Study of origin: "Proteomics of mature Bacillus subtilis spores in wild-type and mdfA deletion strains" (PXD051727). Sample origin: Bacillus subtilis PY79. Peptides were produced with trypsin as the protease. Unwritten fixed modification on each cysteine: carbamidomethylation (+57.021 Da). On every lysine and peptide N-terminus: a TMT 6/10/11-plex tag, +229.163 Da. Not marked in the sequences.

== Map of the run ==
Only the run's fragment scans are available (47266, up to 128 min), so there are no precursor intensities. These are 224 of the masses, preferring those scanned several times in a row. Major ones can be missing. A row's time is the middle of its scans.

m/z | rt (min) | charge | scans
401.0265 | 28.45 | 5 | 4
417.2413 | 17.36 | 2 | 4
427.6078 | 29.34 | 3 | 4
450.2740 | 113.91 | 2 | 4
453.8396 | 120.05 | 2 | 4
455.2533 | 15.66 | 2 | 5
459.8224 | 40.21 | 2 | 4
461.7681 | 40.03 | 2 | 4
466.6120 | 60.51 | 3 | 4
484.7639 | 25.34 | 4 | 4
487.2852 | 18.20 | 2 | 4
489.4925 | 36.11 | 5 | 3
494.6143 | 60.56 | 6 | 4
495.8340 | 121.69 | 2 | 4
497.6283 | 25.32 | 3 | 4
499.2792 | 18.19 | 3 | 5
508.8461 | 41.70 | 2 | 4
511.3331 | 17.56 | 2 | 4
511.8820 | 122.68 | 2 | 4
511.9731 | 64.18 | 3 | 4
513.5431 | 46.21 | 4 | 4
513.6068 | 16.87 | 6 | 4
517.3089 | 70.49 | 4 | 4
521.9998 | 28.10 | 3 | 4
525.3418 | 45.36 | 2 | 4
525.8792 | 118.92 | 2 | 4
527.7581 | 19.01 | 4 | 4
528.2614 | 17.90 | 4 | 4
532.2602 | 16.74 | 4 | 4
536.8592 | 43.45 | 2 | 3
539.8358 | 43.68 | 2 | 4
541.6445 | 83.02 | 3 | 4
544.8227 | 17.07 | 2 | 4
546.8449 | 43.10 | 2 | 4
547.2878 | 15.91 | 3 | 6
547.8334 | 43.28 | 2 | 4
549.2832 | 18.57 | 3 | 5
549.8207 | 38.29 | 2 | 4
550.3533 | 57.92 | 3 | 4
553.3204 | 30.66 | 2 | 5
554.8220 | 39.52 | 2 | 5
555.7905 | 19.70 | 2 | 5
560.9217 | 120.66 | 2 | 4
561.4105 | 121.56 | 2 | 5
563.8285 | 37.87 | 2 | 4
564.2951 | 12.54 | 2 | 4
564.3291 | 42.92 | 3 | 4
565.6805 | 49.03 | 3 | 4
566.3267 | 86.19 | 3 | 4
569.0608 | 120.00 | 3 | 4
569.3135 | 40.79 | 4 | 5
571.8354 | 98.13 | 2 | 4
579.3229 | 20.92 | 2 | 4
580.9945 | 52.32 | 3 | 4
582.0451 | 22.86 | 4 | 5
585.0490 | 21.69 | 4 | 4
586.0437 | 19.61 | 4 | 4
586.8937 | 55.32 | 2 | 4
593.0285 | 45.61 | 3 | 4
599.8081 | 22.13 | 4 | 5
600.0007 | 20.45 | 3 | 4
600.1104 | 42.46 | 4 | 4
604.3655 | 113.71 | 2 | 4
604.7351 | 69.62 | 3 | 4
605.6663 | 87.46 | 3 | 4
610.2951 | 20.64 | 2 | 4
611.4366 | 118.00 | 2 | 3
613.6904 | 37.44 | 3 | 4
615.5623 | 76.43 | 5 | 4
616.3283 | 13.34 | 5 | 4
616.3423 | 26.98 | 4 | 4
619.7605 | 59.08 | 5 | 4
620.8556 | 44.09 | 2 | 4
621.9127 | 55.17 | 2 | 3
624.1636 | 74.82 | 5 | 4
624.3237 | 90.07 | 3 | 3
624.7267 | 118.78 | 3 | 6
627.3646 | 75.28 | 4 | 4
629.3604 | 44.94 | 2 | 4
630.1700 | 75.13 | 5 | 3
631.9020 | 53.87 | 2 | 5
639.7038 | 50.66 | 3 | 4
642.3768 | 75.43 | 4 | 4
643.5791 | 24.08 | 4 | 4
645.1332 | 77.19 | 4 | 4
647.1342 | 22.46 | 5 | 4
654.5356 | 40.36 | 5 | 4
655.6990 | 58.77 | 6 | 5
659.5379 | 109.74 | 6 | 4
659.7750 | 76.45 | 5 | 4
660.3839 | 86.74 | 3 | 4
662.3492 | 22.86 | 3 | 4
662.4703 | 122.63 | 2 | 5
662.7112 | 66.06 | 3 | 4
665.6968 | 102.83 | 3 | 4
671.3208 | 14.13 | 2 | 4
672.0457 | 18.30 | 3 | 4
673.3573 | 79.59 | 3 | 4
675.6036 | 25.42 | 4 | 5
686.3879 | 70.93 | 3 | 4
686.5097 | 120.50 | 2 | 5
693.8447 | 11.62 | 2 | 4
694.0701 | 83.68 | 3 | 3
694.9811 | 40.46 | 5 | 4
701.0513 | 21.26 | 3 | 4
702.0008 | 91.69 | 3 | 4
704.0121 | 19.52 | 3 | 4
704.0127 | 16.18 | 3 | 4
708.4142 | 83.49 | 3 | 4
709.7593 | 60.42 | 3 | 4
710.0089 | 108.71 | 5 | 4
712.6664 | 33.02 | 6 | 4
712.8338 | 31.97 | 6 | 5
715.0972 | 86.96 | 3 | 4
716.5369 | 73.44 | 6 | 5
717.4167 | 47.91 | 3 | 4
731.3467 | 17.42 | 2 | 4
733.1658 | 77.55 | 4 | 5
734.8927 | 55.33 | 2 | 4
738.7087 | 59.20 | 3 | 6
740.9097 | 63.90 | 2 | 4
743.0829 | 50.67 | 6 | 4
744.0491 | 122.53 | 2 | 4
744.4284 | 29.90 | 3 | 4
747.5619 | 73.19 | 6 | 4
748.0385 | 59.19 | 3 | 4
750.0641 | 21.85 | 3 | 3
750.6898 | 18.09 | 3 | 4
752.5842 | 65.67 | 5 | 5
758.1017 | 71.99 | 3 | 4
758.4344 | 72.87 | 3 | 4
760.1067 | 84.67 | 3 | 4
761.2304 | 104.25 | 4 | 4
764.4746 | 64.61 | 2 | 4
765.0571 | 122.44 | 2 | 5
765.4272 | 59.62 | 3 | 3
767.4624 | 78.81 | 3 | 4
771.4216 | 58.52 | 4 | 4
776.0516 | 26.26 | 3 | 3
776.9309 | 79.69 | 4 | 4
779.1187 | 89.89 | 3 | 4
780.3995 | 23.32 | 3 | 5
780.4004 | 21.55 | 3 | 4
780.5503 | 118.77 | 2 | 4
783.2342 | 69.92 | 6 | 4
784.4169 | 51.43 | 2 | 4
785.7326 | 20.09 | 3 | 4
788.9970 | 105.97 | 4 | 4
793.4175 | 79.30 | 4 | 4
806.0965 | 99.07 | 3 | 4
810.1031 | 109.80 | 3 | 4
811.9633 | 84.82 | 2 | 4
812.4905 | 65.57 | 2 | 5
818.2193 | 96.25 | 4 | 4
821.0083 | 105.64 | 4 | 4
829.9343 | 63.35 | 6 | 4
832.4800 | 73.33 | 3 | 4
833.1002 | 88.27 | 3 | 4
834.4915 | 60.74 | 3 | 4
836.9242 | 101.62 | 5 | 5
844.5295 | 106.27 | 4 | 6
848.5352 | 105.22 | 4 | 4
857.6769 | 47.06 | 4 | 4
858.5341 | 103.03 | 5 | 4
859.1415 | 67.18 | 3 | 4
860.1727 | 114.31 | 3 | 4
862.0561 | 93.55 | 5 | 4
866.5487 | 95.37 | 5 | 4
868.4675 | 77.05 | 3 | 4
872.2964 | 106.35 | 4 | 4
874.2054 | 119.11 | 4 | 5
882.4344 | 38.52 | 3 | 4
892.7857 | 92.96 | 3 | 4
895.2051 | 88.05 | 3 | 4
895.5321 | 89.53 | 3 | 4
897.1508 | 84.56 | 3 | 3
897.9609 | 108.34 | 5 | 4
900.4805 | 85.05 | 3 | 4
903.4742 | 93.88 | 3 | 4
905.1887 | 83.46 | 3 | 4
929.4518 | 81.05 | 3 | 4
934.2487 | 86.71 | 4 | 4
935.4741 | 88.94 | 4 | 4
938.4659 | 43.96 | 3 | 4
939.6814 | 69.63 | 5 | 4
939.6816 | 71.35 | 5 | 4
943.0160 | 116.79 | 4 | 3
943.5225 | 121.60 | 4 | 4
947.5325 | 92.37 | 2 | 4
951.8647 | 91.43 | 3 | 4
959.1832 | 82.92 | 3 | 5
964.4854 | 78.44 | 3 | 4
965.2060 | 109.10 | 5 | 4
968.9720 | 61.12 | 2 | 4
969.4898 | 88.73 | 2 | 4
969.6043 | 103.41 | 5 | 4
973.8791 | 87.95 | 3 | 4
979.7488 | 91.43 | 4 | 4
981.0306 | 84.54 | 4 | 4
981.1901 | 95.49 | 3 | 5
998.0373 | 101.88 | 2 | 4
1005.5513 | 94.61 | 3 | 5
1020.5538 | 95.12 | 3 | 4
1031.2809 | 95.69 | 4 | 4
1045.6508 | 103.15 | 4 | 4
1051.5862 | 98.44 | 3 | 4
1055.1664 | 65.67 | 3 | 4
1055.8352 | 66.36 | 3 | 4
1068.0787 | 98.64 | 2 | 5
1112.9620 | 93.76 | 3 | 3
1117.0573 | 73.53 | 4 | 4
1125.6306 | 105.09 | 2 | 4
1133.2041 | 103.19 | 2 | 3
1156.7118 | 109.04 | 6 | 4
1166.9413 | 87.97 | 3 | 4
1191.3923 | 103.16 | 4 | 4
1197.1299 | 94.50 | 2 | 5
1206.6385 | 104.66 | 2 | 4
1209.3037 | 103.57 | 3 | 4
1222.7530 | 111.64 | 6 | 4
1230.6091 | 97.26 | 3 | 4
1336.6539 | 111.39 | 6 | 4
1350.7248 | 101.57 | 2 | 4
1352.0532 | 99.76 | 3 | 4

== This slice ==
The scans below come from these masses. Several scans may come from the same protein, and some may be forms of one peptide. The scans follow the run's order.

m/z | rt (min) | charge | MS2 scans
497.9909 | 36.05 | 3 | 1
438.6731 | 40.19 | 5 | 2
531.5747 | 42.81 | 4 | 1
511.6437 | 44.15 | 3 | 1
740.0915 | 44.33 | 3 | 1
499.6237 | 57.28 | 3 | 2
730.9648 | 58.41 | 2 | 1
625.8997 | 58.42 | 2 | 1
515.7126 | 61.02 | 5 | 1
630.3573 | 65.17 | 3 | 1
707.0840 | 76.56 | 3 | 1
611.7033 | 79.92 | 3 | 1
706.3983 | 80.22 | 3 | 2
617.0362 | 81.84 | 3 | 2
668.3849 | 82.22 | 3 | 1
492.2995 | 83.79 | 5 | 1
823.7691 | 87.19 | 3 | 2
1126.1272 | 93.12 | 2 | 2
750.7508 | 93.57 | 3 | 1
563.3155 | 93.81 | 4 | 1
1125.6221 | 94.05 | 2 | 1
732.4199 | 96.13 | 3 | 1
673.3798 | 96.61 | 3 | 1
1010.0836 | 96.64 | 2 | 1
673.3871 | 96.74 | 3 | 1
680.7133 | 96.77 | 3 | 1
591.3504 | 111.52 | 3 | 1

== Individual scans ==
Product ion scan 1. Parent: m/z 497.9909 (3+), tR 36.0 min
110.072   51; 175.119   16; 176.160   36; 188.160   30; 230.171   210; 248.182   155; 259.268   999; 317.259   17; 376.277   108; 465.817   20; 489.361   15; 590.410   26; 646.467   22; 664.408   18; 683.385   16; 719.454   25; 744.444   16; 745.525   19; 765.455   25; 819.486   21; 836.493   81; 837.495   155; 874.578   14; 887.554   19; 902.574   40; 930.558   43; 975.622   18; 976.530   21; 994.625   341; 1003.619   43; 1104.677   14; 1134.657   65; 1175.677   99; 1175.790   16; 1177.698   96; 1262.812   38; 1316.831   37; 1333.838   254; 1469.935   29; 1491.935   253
Hits: {"SKVETIK": 0.90}
Protein: Probable spore germination lipoprotein YlaJ (ylaJ, O07634)
Peak identities: 376.277 (y1 +K); 489.361 (y2 +I); 590.410 (y3 +T); 719.454 (y4 +E); 1175.790 (y6 +KV); 902.574 (b4); 1003.619 (b5 +T); 646.467 (a2); 874.578 (a4); 975.622 (a5); 230.171 (tag ion)

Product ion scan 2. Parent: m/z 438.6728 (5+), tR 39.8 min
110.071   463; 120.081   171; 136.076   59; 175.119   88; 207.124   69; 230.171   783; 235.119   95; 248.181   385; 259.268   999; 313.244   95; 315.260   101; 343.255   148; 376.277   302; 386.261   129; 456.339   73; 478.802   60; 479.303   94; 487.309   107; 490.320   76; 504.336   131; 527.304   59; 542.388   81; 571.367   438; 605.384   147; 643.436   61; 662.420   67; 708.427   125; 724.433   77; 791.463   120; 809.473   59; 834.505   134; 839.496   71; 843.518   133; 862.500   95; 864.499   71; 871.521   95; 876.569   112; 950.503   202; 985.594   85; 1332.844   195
Hits: {"IIDHTALKPHTQK": 0.99}
Protein: Deoxyribose-phosphate aldolase (deoC, P39121)
Peak identities: 376.277 (y1 +K); 504.336 (y2 +Q); 605.384 (y3 +T); 839.496 (y5 +PH); 343.255 (b1 +I); 456.339 (b2 +I); 571.367 (b3 +D); 708.427 (b4 +H); 809.473 (b5 +T); 843.518 (b11^2); 487.309 (y2-NH3); 724.433 (y4-H2O); 791.463 (b5-H2O); 862.500 (b6-H2O); 1332.844 (b8-H2O); 834.505 (b11-H2O^2); 315.260 (a1); 207.124 (int. PH-CO); 235.119 (int. PH); 542.388 (int. ALK); 643.436 (int. TALK); 110.071 (imm(H)); 230.171 (tag ion)

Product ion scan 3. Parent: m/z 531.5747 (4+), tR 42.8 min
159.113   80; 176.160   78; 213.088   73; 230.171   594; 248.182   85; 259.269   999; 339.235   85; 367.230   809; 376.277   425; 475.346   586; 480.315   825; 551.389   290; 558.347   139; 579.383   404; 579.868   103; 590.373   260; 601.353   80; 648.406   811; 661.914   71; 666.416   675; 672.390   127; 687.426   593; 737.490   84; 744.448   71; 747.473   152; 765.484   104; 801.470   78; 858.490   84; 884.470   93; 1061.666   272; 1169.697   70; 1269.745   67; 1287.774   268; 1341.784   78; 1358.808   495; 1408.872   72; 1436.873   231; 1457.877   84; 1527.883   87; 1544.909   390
Hits: {"HLVSVAEKNPDVK": 0.99}
Protein: Probable spore germination lipoprotein YlaJ (ylaJ, O07634)
Peak identities: 376.277 (y1 +K); 475.346 (y2 +V); 590.373 (y3 +D); 687.426 (y4 +P); 801.470 (y5 +N); 579.868 (y6^2 +K); 1287.774 (y7 +E); 1358.808 (y8 +A); 1457.877 (y9 +V); 1544.909 (y10 +S); 367.230 (b1 +H); 480.315 (b2 +L); 579.383 (b3 +V); 666.416 (b4 +S); 765.484 (b5 +V); 661.914 (b8^2 +AEK); 1436.873 (b9 +N); 1341.784 (y8-NH3); 1527.883 (y10-NH3); 648.406 (b4-H2O); 747.473 (b5-H2O); 339.235 (a1); 551.389 (a3); 737.490 (a5); 1408.872 (a9); 213.088 (int. PD); 558.347 (int. AEK); 601.353 (int. EKN); 672.390 (int. AEKN); 230.171 (tag ion)

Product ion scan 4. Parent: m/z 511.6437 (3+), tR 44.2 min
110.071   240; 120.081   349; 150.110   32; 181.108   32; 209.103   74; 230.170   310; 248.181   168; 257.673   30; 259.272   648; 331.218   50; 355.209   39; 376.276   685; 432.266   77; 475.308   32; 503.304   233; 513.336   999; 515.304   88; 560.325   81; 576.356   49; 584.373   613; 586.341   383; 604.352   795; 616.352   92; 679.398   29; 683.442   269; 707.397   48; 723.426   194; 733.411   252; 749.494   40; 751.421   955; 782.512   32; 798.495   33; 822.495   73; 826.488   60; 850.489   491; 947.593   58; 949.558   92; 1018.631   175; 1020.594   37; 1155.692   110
Hits: {"TTATFVVAHK": 0.99}
Protein: Spore germination protein KC (gerKC, P49941)
Peak identities: 376.276 (y1 +K); 513.336 (y2 +H); 584.373 (y3 +A); 683.442 (y4 +V); 782.512 (y5 +V); 331.218 (b1 +T); 432.266 (b2 +T); 503.304 (b3 +A); 604.352 (b4 +T); 751.421 (b5 +F); 850.489 (b6 +V); 949.558 (b7 +V); 1020.594 (b8 +A); 586.341 (b4-H2O); 733.411 (b5-H2O); 475.308 (a3); 576.356 (a4); 723.426 (a5); 822.495 (a6); 181.108 (int. AH-CO); 209.103 (int. AH); 110.071 (imm(H)); 120.081 (imm(F)); 230.170 (tag ion)

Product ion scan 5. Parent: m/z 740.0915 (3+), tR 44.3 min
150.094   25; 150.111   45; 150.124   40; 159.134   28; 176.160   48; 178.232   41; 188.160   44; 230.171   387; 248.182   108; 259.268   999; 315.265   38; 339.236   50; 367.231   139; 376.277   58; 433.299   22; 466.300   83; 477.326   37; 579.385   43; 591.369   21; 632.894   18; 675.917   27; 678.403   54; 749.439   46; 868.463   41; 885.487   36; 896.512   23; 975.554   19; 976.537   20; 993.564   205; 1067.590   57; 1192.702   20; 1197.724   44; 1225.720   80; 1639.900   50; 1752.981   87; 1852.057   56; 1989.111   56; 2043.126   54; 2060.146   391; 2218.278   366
Hits: {"HVLCEKPFASNTK": 0.99}
Protein: scyllo-inositol 2-dehydrogenase (NADP(+)) IolU (iolU, O05265)
Peak identities: 376.277 (y1 +K); 477.326 (y2 +T); 591.369 (y3 +N); 678.403 (y4 +S); 749.439 (y5 +A); 896.512 (y6 +F); 993.564 (y7 +P); 675.917 (y8^2 +K); 1639.900 (y10 +CE); 1752.981 (y11 +L); 1852.057 (y12 +V); 367.231 (b1 +H); 466.300 (b2 +V); 579.385 (b3 +L); 868.463 (b5 +CE); 1225.720 (b6 +K); 975.554 (y7-H2O); 976.537 (y7-NH3); 339.236 (a1); 1197.724 (a6); 2218.278 (parent); 230.171 (tag ion)

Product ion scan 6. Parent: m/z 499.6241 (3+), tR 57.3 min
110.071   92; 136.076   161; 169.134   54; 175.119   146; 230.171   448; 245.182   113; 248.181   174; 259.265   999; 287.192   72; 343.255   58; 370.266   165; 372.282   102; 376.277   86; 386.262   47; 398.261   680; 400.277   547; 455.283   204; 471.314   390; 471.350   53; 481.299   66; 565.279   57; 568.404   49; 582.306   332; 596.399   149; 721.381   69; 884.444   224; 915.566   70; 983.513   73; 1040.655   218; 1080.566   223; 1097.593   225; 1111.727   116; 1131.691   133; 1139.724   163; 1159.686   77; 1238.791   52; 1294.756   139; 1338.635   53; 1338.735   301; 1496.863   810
Hits: {"GIPVYRPFYR": 0.99}
Protein: Putative teichuronic acid biosynthesis glycosyltransferase TuaC (tuaC, O32272)
Peak identities: 175.119 (y1 +R); 582.306 (y4 +PFY); 1097.593 (y8); 287.192 (b1 +G); 400.277 (b2 +I); 596.399 (b4 +PV); 915.566 (b6 +YR); 1159.686 (b8 +PF); 565.279 (y4-NH3); 721.381 (y5-NH3); 884.444 (y6-NH3); 983.513 (y7-NH3); 1080.566 (y8-NH3); 372.282 (a2); 568.404 (a4); 1131.691 (a8); 1496.863 (parent); 136.076 (imm(Y)); 230.171 (tag ion)

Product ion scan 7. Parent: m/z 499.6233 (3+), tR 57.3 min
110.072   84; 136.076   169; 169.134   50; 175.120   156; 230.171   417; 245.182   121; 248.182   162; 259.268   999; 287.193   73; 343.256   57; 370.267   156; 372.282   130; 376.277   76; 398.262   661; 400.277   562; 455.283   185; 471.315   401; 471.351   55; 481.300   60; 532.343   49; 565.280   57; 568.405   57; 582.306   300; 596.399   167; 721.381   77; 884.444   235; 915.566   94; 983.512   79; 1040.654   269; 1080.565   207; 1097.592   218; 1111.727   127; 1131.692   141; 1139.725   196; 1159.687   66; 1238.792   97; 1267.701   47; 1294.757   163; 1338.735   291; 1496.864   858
Same precursor as scan 6 and at about the same time. Recurring here: scan 6's b1, b2, b4, b6, b8, y1, y4 and y8.
Hits: {"GIPVYRPFYR": 0.99}
Protein: Putative teichuronic acid biosynthesis glycosyltransferase TuaC (tuaC, O32272)
Peak identities: 175.120 (y1 +R); 582.306 (y4 +PFY); 1097.592 (y8); 287.193 (b1 +G); 400.277 (b2 +I); 596.399 (b4 +PV); 915.566 (b6 +YR); 1159.687 (b8 +PF); 565.280 (y4-NH3); 721.381 (y5-NH3); 884.444 (y6-NH3); 983.512 (y7-NH3); 1080.565 (y8-NH3); 372.282 (a2); 568.405 (a4); 1131.692 (a8); 1496.864 (parent); 136.076 (imm(Y)); 230.171 (tag ion)

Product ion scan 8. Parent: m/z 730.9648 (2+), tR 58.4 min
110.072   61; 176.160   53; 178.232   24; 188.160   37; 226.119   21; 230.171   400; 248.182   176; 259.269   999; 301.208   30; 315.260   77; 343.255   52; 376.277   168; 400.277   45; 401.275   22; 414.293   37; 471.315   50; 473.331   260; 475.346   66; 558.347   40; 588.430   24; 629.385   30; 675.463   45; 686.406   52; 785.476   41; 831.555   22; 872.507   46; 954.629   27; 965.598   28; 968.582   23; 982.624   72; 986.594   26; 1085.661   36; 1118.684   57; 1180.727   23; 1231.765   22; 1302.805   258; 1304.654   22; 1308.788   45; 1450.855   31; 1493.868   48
Hits: {"IGASAGVSIVK via the M+1 peak": 0.99}
Protein: Deoxyribose-phosphate aldolase (deoC, P39121)
Peak identities: 376.277 (y1 +K); 475.346 (y2 +V); 588.430 (y3 +I); 675.463 (y4 +S); 831.555 (y6 +GV); 343.255 (b1 +I); 400.277 (b2 +G); 471.315 (b3 +A); 558.347 (b4 +S); 629.385 (b5 +A); 686.406 (b6 +G); 785.476 (b7 +V); 872.507 (b8 +S); 315.260 (a1); 230.171 (tag ion)

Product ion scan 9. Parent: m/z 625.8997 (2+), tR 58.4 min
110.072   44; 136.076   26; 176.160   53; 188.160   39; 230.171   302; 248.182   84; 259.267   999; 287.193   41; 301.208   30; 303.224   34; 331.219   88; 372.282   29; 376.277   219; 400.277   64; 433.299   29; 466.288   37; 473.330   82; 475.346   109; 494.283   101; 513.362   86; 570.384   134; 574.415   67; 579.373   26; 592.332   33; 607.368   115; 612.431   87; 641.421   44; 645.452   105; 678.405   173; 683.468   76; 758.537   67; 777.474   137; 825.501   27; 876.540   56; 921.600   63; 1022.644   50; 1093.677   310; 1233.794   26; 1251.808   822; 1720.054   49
Hits: {"AYQLLGK": 0.40, "ARTFLGK": 0.10}
The evidence is split between these peptides.
Protein: Citrate/2-methylcitrate synthase (mmgD, P45858), if the peptide is right
Peak identities for the first candidate: 376.277 (y1 +K); 433.299 (y2 +G); 301.208 (b1 +A); 592.332 (b3 +YQ); 136.076 (imm(Y)); 230.171 (tag ion)

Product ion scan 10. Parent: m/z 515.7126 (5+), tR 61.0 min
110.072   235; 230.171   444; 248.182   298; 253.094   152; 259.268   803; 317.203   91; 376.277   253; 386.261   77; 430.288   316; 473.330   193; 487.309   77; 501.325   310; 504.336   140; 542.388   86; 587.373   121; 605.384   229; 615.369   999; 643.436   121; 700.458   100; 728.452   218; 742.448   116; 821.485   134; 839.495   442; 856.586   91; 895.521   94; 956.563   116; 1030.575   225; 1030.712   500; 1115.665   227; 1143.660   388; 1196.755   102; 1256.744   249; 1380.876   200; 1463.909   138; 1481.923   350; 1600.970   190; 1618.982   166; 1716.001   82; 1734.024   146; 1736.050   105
Relative to scan 2, this peptide measures about 385.20 Da heavier. Shared peaks include scan 2's y1, y2, y3 and y5. Moved by the same mass: scan 2's b1 to 728.452 (b5 here), b3 to 956.563 (b7 here).
Hits: {"SLANIIDHTALKPHTQK": 0.99}
Protein: Deoxyribose-phosphate aldolase (deoC, P39121)
Peak identities: 376.277 (y1 +K); 504.336 (y2 +Q); 605.384 (y3 +T); 742.448 (y4 +H); 839.495 (y5 +P); 1196.755 (y6 +K); 1380.876 (y8 +AL); 1481.923 (y9 +T); 1618.982 (y10 +H); 1734.024 (y11 +D); 317.203 (b1 +S); 430.288 (b2 +L); 501.325 (b3 +A); 615.369 (b4 +N); 728.452 (b5 +I); 956.563 (b7 +ID); 1736.050 (b12); 487.309 (y2-NH3); 587.373 (y3-H2O); 821.485 (y5-H2O); 1463.909 (y9-H2O); 1600.970 (y10-H2O); 1716.001 (y11-H2O); 473.330 (a3); 700.458 (a5); 253.094 (int. DH); 542.388 (int. ALK); 643.436 (int. TALK); 110.072 (imm(H)); 230.171 (tag ion)

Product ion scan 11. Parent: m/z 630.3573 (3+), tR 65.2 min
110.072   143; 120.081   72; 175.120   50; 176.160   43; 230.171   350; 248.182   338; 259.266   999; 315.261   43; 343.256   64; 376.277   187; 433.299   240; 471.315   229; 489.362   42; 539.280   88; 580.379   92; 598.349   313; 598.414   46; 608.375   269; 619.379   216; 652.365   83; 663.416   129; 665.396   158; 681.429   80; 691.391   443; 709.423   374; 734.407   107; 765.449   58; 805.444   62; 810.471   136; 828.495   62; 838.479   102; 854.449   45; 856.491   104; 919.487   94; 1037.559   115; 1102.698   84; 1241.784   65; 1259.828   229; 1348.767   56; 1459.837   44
Hits: {"IQHTFINADWGK via the M+1 peak": 0.99}
Protein: Spore germination protein KC (gerKC, P49941)
Peak identities: 376.277 (y1 +K); 433.299 (y2 +G); 619.379 (y3 +W); 734.407 (y4 +D); 805.444 (y5 +A); 919.487 (y6 +N); 343.256 (b1 +I); 471.315 (b2 +Q); 608.375 (b3 +H); 709.423 (b4 +T); 856.491 (b5 +F); 838.479 (b5-H2O); 315.261 (a1); 580.379 (a3); 681.429 (a4); 828.495 (a5); 110.072 (imm(H)); 120.081 (imm(F)); 230.171 (tag ion)

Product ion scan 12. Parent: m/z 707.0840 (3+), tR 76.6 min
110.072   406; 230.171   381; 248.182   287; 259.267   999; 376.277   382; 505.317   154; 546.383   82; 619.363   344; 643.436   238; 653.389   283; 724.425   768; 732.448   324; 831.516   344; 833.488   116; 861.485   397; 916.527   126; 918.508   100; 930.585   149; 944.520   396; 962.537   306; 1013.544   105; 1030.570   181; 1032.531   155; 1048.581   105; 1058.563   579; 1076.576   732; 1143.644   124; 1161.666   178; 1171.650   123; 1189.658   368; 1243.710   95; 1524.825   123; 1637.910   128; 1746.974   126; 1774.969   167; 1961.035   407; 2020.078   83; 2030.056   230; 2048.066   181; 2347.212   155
Hits: {"LYFAHTNLVVINEK": 0.99}
Protein: Spore germination protein KC (gerKC, P49941)
Peak identities: 376.277 (y1 +K); 505.317 (y2 +E); 619.363 (y3 +N); 732.448 (y4 +I); 831.516 (y5 +V); 930.585 (y6 +V); 653.389 (b3 +LYF); 724.425 (b4 +A); 861.485 (b5 +H); 962.537 (b6 +T); 1076.576 (b7 +N); 1189.658 (b8 +L); 944.520 (b6-H2O); 1058.563 (b7-H2O); 1171.650 (b8-H2O); 833.488 (a5); 1048.581 (a7); 1161.666 (a8); 110.072 (imm(H)); 230.171 (tag ion)

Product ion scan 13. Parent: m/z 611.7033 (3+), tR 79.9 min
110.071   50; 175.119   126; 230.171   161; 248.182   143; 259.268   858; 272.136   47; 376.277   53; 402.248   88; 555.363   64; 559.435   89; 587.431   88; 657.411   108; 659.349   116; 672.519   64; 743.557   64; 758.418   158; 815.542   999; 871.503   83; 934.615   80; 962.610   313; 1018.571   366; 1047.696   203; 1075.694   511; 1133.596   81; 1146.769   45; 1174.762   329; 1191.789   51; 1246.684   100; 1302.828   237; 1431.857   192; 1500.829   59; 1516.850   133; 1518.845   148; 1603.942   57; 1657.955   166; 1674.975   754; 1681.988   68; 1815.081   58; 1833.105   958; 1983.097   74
Hits: {"KLDFLVQELNR": 0.99}
Protein: Endoribonuclease YloC (yloC, O34441)
Peak identities: 175.119 (y1 +R); 402.248 (y3 +LN); 659.349 (y5 +QE); 758.418 (y6 +V); 871.503 (y7 +L); 1018.571 (y8 +F); 1133.596 (y9 +D); 1246.684 (y10 +L); 587.431 (b1 +K); 815.542 (b3 +LD); 962.610 (b4 +F); 1075.694 (b5 +L); 1174.762 (b6 +V); 1302.828 (b7 +Q); 1431.857 (b8 +E); 272.136 (y2-NH3); 559.435 (a1); 672.519 (a2); 934.615 (a4); 1047.696 (a5); 1146.769 (a6); 1833.105 (parent); 230.171 (tag ion)

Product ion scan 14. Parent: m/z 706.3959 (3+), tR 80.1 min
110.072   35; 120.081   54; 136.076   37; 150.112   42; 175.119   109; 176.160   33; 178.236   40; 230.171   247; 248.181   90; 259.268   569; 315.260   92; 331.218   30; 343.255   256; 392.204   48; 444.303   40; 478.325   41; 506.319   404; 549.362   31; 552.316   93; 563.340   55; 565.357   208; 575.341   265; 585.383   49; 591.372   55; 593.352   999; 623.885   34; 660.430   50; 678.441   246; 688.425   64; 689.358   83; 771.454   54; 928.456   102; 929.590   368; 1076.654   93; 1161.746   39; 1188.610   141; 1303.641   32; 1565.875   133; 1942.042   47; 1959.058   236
Hits: {"NKIDFIGFGDTIYR": 0.99}
Protein: Spore germination protein KC (gerKC, P49941)
Peak identities: 175.119 (y1 +R); 552.316 (y4 +TIY); 928.456 (y8); 1188.610 (y10 +FI); 1303.641 (y11 +D); 929.590 (b4); 1076.654 (b5 +F); 623.885 (b7^2 +IG); 1565.875 (b10 +FGD); 120.081 (imm(F)); 136.076 (imm(Y)); 230.171 (tag ion)

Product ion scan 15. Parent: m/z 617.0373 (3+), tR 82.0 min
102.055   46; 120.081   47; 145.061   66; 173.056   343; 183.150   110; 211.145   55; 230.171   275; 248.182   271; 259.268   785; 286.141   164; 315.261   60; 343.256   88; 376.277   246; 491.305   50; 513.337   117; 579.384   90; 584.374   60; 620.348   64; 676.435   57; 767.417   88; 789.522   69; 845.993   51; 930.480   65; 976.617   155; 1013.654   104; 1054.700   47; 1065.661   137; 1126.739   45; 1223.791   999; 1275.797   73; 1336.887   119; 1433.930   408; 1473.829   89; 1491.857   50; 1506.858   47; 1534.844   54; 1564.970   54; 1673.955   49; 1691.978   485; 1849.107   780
Hits: {"LPRPLLYFEDK": 0.99}
Protein: Endoribonuclease YloC (yloC, O34441)
Peak identities: 376.277 (y1 +K); 491.305 (y2 +D); 620.348 (y3 +E); 767.417 (y4 +F); 930.480 (y5 +Y); 1506.858 (y10); 343.256 (b1 +L); 1473.829 (b10); 579.384 (b3-NH3); 676.435 (b4-NH3); 789.522 (b5-NH3); 1065.661 (b7-NH3); 315.261 (a1); 1849.107 (parent); 102.055 (imm(E)); 120.081 (imm(F)); 230.171 (tag ion)

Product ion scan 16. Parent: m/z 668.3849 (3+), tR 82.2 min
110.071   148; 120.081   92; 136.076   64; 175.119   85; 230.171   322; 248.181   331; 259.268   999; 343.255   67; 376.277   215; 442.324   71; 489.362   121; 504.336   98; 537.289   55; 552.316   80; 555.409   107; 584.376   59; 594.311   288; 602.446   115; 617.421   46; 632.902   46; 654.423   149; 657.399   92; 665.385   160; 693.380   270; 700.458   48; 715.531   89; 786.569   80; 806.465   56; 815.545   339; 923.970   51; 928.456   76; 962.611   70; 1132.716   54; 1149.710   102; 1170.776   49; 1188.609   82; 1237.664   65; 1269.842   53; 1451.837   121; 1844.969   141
Against scan 14, this peptide measures about 114.03 Da lighter. Shared peaks include scan 14's y1, y4, y8 and y10. Moved by the same mass: scan 14's b4 to 815.545 (b3 here), b5 to 962.611 (b4 here), b10 to 1451.837 (b9 here).
Hits: {"KIDFIGFGDTIYR": 0.99}
Protein: Spore germination protein KC (gerKC, P49941)
Peak identities: 175.119 (y1 +R); 552.316 (y4 +TIY); 928.456 (y8); 1188.609 (y10 +FI); 815.545 (b3 +KID); 962.611 (b4 +F); 1132.716 (b6 +IG); 1451.837 (b9 +FGD); 120.081 (imm(F)); 136.076 (imm(Y)); 230.171 (tag ion)

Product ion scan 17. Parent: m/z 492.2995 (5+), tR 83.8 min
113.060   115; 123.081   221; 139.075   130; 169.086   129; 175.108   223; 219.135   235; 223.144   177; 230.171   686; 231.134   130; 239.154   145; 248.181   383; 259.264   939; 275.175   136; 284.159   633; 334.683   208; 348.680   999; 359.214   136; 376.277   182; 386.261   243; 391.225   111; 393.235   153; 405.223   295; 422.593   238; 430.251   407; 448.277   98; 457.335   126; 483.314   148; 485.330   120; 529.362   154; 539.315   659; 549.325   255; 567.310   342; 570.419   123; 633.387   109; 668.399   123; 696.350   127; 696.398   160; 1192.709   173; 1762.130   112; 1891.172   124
Hits: no reliable match

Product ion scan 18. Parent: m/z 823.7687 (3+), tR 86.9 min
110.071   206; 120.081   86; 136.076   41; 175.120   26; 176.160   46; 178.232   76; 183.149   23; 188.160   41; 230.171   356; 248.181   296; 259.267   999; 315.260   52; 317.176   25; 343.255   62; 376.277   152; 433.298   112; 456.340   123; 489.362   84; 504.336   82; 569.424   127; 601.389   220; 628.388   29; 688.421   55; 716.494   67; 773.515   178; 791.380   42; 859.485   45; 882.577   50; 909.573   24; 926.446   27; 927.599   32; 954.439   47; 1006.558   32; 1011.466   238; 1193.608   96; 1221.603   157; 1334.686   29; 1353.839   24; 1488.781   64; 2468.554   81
Hits: no peptide assigned

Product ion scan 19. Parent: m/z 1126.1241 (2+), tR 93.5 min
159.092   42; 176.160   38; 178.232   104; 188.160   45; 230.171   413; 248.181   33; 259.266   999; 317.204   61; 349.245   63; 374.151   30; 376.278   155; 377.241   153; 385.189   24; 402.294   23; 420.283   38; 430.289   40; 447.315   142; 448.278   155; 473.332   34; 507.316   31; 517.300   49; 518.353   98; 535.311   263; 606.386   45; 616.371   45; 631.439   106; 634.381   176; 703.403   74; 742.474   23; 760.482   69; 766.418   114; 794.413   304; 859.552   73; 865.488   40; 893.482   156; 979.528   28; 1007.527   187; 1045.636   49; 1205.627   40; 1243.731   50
Hits: {"FASVCVNPTWVELAAK via the M+1 peak": 0.99}
Protein: Deoxyribose-phosphate aldolase (deoC, P39121)
Peak identities: 376.278 (y1 +K); 447.315 (y2 +A); 518.353 (y3 +A); 631.439 (y4 +L); 760.482 (y5 +E); 859.552 (y6 +V); 1045.636 (y7 +W); 1243.731 (y9 +PT); 377.241 (b1 +F); 448.278 (b2 +A); 535.311 (b3 +S); 634.381 (b4 +V); 794.413 (b5 +C); 893.482 (b6 +V); 1007.527 (b7 +N); 1205.627 (b9 +PT); 430.289 (y2-NH3); 742.474 (y5-H2O); 517.300 (b3-H2O); 616.371 (b4-H2O); 349.245 (a1); 420.283 (a2); 507.316 (a3); 606.386 (a4); 766.418 (a5); 865.488 (a6); 979.528 (a7); 374.151 (int. CVN); 385.189 (int. PTW); 159.092 (imm(W)); 230.171 (tag ion)

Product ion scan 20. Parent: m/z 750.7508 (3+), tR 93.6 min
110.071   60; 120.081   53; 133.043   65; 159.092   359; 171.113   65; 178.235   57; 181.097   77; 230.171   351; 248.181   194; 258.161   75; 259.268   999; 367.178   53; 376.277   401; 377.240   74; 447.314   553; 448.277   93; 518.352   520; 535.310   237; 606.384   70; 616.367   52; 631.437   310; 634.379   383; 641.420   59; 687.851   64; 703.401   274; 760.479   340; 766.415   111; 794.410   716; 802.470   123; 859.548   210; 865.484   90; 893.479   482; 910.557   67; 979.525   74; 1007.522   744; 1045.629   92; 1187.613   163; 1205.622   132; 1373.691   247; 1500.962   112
Hits: {"FASVCVNPTWVELAAK": 0.99}
Protein: Deoxyribose-phosphate aldolase (deoC, P39121)
Peak identities: 376.277 (y1 +K); 447.314 (y2 +A); 518.352 (y3 +A); 631.437 (y4 +L); 760.479 (y5 +E); 859.548 (y6 +V); 1045.629 (y7 +W); 377.240 (b1 +F); 448.277 (b2 +A); 535.310 (b3 +S); 634.379 (b4 +V); 794.410 (b5 +C); 893.479 (b6 +V); 1007.522 (b7 +N); 1205.622 (b9 +PT); 616.367 (b4-H2O); 1187.613 (b9-H2O); 1373.691 (b10-H2O); 606.384 (a4); 766.415 (a5); 865.484 (a6); 979.525 (a7); 120.081 (imm(F)); 133.043 (imm(C(cam))); 159.092 (imm(W)); 230.171 (tag ion)

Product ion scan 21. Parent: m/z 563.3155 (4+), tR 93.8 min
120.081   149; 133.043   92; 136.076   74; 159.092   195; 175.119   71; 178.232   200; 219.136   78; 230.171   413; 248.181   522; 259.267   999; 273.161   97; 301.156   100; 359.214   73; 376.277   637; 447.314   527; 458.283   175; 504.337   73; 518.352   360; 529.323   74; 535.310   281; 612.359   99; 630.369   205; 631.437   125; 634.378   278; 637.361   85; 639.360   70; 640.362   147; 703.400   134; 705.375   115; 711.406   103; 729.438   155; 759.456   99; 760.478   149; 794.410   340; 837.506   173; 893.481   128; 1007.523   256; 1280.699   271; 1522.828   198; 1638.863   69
The same neutral mass as scan 20, at another charge and at about the same time. The peaks in common include scan 20's b5, b6, b7, y1, y2, y3, y4 and y5.
Hits: {"FASVCVNPTWVELAAK": 0.99}
Protein: Deoxyribose-phosphate aldolase (deoC, P39121)
Peak identities: 376.277 (y1 +K); 447.314 (y2 +A); 518.352 (y3 +A); 631.437 (y4 +L); 760.478 (y5 +E); 535.310 (b3 +FAS); 634.378 (b4 +V); 794.410 (b5 +C); 893.481 (b6 +V); 1007.523 (b7 +N); 120.081 (imm(F)); 133.043 (imm(C(cam))); 159.092 (imm(W)); 230.171 (tag ion)

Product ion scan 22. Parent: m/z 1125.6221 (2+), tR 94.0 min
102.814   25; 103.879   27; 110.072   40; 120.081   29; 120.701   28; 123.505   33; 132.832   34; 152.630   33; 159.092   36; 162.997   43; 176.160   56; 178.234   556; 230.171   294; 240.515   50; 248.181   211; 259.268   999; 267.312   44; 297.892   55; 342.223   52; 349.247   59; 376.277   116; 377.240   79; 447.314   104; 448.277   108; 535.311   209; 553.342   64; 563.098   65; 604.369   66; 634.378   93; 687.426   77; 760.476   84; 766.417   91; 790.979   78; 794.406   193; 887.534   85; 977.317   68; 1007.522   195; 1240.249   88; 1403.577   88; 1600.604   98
The same neutral mass as scan 20, at another charge and at about the same time. Recurring here: scan 20's b2, b3, b4, b5, b7, y1, y2 and y5.
Hits: {"FASVCVNPTWVELAAK": 0.99}
Protein: Deoxyribose-phosphate aldolase (deoC, P39121)
Peak identities: 376.277 (y1 +K); 447.314 (y2 +A); 760.476 (y5 +ELA); 377.240 (b1 +F); 448.277 (b2 +A); 535.311 (b3 +S); 634.378 (b4 +V); 794.406 (b5 +C); 1007.522 (b7 +VN); 349.247 (a1); 766.417 (a5); 120.081 (imm(F)); 159.092 (imm(W)); 230.171 (tag ion)

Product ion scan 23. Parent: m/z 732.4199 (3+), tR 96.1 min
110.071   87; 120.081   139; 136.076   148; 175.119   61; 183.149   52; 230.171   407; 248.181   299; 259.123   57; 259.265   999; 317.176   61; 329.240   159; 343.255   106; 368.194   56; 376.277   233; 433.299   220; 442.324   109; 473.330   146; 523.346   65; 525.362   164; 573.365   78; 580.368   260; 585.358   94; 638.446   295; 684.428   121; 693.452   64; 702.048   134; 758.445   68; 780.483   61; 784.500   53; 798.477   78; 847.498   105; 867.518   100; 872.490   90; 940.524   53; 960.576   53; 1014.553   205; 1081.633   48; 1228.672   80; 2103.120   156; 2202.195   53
Hits: {"VPVICTDVGGVSSLFGK via the M+2 peak": 0.99}
Protein: Putative teichuronic acid biosynthesis glycosyltransferase TuaC (tuaC, O32272)
Peak identities: 376.277 (y1 +K); 433.299 (y2 +G); 580.368 (y3 +F); 693.452 (y4 +L); 780.483 (y5 +S); 867.518 (y6 +S); 329.240 (b1 +V); 525.362 (b3 +PV); 638.446 (b4 +I); 798.477 (b5 +C); 1014.553 (b7 +TD); 120.081 (imm(F)); 230.171 (tag ion)

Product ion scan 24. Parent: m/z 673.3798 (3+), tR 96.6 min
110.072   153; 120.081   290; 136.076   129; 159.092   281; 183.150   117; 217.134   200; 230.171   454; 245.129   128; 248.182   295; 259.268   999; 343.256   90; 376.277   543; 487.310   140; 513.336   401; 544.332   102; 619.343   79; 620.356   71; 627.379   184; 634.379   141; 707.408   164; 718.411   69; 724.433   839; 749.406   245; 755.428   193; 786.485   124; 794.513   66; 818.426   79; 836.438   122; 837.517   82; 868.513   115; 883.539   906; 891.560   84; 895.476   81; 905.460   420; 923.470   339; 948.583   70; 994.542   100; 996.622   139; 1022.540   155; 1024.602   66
Hits: {"LSGFDSSVLPIGIQLSR": 0.90}
Protein: Putative teichuronic acid biosynthesis glycosyltransferase TuaC (tuaC, O32272)
Peak identities: 786.485 (y7); 883.539 (y8 +P); 996.622 (y9 +L); 343.256 (b1 +L); 487.310 (b3 +SG); 634.379 (b4 +F); 749.406 (b5 +D); 836.438 (b6 +S); 923.470 (b7 +S); 1022.540 (b8 +V); 818.426 (b6-H2O); 905.460 (b7-H2O); 895.476 (a7); 994.542 (a8); 120.081 (imm(F)); 230.171 (tag ion)

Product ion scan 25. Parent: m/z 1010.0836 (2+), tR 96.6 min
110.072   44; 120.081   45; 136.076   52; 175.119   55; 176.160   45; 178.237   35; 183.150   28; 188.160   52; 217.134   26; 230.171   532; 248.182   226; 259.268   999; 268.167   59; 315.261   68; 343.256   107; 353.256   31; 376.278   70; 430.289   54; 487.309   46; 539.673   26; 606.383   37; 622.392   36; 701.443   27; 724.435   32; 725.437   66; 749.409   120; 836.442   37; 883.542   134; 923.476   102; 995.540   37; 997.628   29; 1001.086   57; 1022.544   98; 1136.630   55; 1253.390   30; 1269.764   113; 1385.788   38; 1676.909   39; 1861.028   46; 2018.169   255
Hits: {"LSGFDSSVLPIGIQLSR via the M+1 peak": 0.99}
Protein: Putative teichuronic acid biosynthesis glycosyltransferase TuaC (tuaC, O32272)
Peak identities: 175.119 (y1 +R); 883.542 (y8); 1269.764 (y12); 343.256 (b1 +L); 430.289 (b2 +S); 487.309 (b3 +G); 749.409 (b5 +FD); 836.442 (b6 +S); 923.476 (b7 +S); 1022.544 (b8 +V); 315.261 (a1); 2018.169 (parent); 268.167 (int. PIG); 120.081 (imm(F)); 230.171 (tag ion)

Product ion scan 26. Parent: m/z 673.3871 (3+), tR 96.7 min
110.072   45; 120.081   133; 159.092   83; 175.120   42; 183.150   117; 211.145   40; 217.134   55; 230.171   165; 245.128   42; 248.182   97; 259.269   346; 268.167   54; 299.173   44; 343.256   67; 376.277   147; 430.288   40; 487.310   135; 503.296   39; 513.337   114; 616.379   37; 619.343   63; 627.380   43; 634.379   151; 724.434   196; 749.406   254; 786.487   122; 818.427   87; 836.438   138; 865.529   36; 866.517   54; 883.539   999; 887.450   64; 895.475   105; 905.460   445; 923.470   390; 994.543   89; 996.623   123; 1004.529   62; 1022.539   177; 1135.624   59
The same precursor as scan 24 and at about the same time. The peaks in common include scan 24's b4, b5, b6, b7, b8, y7, y8 and y9.
Hits: {"LSGFDSSVLPIGIQLSR": 0.99}
Protein: Putative teichuronic acid biosynthesis glycosyltransferase TuaC (tuaC, O32272)
Peak identities: 175.120 (y1 +R); 503.296 (y4 +QLS); 616.379 (y5 +I); 786.487 (y7 +IG); 883.539 (y8 +P); 996.623 (y9 +L); 343.256 (b1 +L); 430.288 (b2 +S); 487.310 (b3 +G); 634.379 (b4 +F); 749.406 (b5 +D); 836.438 (b6 +S); 923.470 (b7 +S); 1022.539 (b8 +V); 1135.624 (b9 +L); 245.128 (y2-NH3); 865.529 (y8-H2O); 866.517 (y8-NH3); 818.427 (b6-H2O); 905.460 (b7-H2O); 1004.529 (b8-H2O); 895.475 (a7); 994.543 (a8); 183.150 (int. LP-CO); 211.145 (int. LP); 268.167 (int. PIG); 299.173 (int. GIQ); 120.081 (imm(F)); 230.171 (tag ion)

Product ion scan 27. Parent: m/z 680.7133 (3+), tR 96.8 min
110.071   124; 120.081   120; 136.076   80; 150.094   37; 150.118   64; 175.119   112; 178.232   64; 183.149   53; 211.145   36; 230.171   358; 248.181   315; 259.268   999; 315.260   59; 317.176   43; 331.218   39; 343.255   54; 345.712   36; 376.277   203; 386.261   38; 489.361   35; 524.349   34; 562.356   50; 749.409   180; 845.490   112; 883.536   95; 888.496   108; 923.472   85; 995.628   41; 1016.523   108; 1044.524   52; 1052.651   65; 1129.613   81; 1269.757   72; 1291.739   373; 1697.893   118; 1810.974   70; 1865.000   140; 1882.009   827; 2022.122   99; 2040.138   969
Hits: not identified

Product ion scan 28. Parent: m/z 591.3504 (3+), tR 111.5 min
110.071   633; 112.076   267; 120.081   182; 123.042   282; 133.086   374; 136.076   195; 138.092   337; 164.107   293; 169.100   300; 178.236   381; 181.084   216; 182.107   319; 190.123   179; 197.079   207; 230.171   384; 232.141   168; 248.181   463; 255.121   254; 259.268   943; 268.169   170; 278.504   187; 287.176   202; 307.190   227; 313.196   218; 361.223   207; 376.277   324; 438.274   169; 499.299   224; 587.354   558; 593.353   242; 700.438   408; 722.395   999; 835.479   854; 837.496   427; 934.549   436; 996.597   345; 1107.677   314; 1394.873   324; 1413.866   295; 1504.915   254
Hits: {"SYLELVHLLLEGR via the M+1 peak": 0.99}
Protein: Citrate/2-methylcitrate synthase (mmgD, P45858)
Peak identities: 232.141 (y2 +GR); 587.354 (y5 +LLE); 700.438 (y6 +L); 837.496 (y7 +H); 593.353 (b3 +SYL); 722.395 (b4 +E); 835.479 (b5 +L); 934.549 (b6 +V); 110.071 (imm(H)); 136.076 (imm(Y)); 230.171 (tag ion)

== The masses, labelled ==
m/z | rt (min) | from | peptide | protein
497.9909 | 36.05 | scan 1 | SKVETIK | ylaJ
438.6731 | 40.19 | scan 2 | IIDHTALKPHTQK | deoC
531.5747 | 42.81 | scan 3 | HLVSVAEKNPDVK | ylaJ
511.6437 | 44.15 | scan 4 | TTATFVVAHK | gerKC
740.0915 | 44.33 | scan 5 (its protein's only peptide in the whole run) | HVLCEKPFASNTK | iolU (rests on one peptide)
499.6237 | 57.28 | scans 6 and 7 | GIPVYRPFYR | tuaC
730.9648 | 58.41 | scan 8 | IGASAGVSIVK via the M+1 peak | deoC
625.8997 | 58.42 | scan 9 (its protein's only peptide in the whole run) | AYQLLGK (only a guess) | mmgD, if the peptide is right (rests on one peptide)
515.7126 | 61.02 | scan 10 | SLANIIDHTALKPHTQK | deoC
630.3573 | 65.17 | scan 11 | IQHTFINADWGK via the M+1 peak | gerKC
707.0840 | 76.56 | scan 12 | LYFAHTNLVVINEK | gerKC
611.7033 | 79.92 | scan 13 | KLDFLVQELNR | yloC
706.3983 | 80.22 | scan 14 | NKIDFIGFGDTIYR | gerKC
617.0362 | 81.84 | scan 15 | LPRPLLYFEDK | yloC
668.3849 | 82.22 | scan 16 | KIDFIGFGDTIYR | gerKC
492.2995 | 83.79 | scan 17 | no label | -
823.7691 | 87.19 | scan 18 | no label | -
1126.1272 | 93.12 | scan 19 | FASVCVNPTWVELAAK via the M+1 peak | deoC
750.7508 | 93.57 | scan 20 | FASVCVNPTWVELAAK | deoC
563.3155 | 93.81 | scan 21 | FASVCVNPTWVELAAK | deoC
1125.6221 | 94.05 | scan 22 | FASVCVNPTWVELAAK | deoC
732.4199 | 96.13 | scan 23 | VPVICTDVGGVSSLFGK via the M+2 peak | tuaC
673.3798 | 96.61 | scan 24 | LSGFDSSVLPIGIQLSR | tuaC
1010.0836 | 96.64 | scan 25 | LSGFDSSVLPIGIQLSR via the M+1 peak | tuaC
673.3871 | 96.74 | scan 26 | LSGFDSSVLPIGIQLSR | tuaC
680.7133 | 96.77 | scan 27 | no label | -
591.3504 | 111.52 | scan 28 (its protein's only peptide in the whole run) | SYLELVHLLLEGR via the M+1 peak | mmgD (rests on one peptide)

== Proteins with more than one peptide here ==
- Scans 1 and 3: 2 peptides of Probable spore germination lipoprotein YlaJ (ylaJ, O07634). These scans cover residues 62-74 and 98-104 of its 209 residues.
- Scans 2, 8, 10, 19, 20, 21 and 22: 4 peptides of Deoxyribose-phosphate aldolase (deoC, P39121). These scans cover residues 2-18, 33-48 and 203-213 of its 223 residues.
- Scans 4, 11, 12, 14 and 16: 5 peptides of Spore germination protein KC (gerKC, P49941). These scans cover residues 98-111, 133-142, 258-269 and 346-359 of its 407 residues.
- Scans 6, 7, 23, 24, 25 and 26: 3 peptides of Putative teichuronic acid biosynthesis glycosyltransferase TuaC (tuaC, O32272). These scans cover residues 70-79, 182-198 and 309-325 of its 389 residues.
- Scans 13 and 15: 2 peptides of Endoribonuclease YloC (yloC, O34441). These scans cover residues 38-48 and 245-255 of its 291 residues.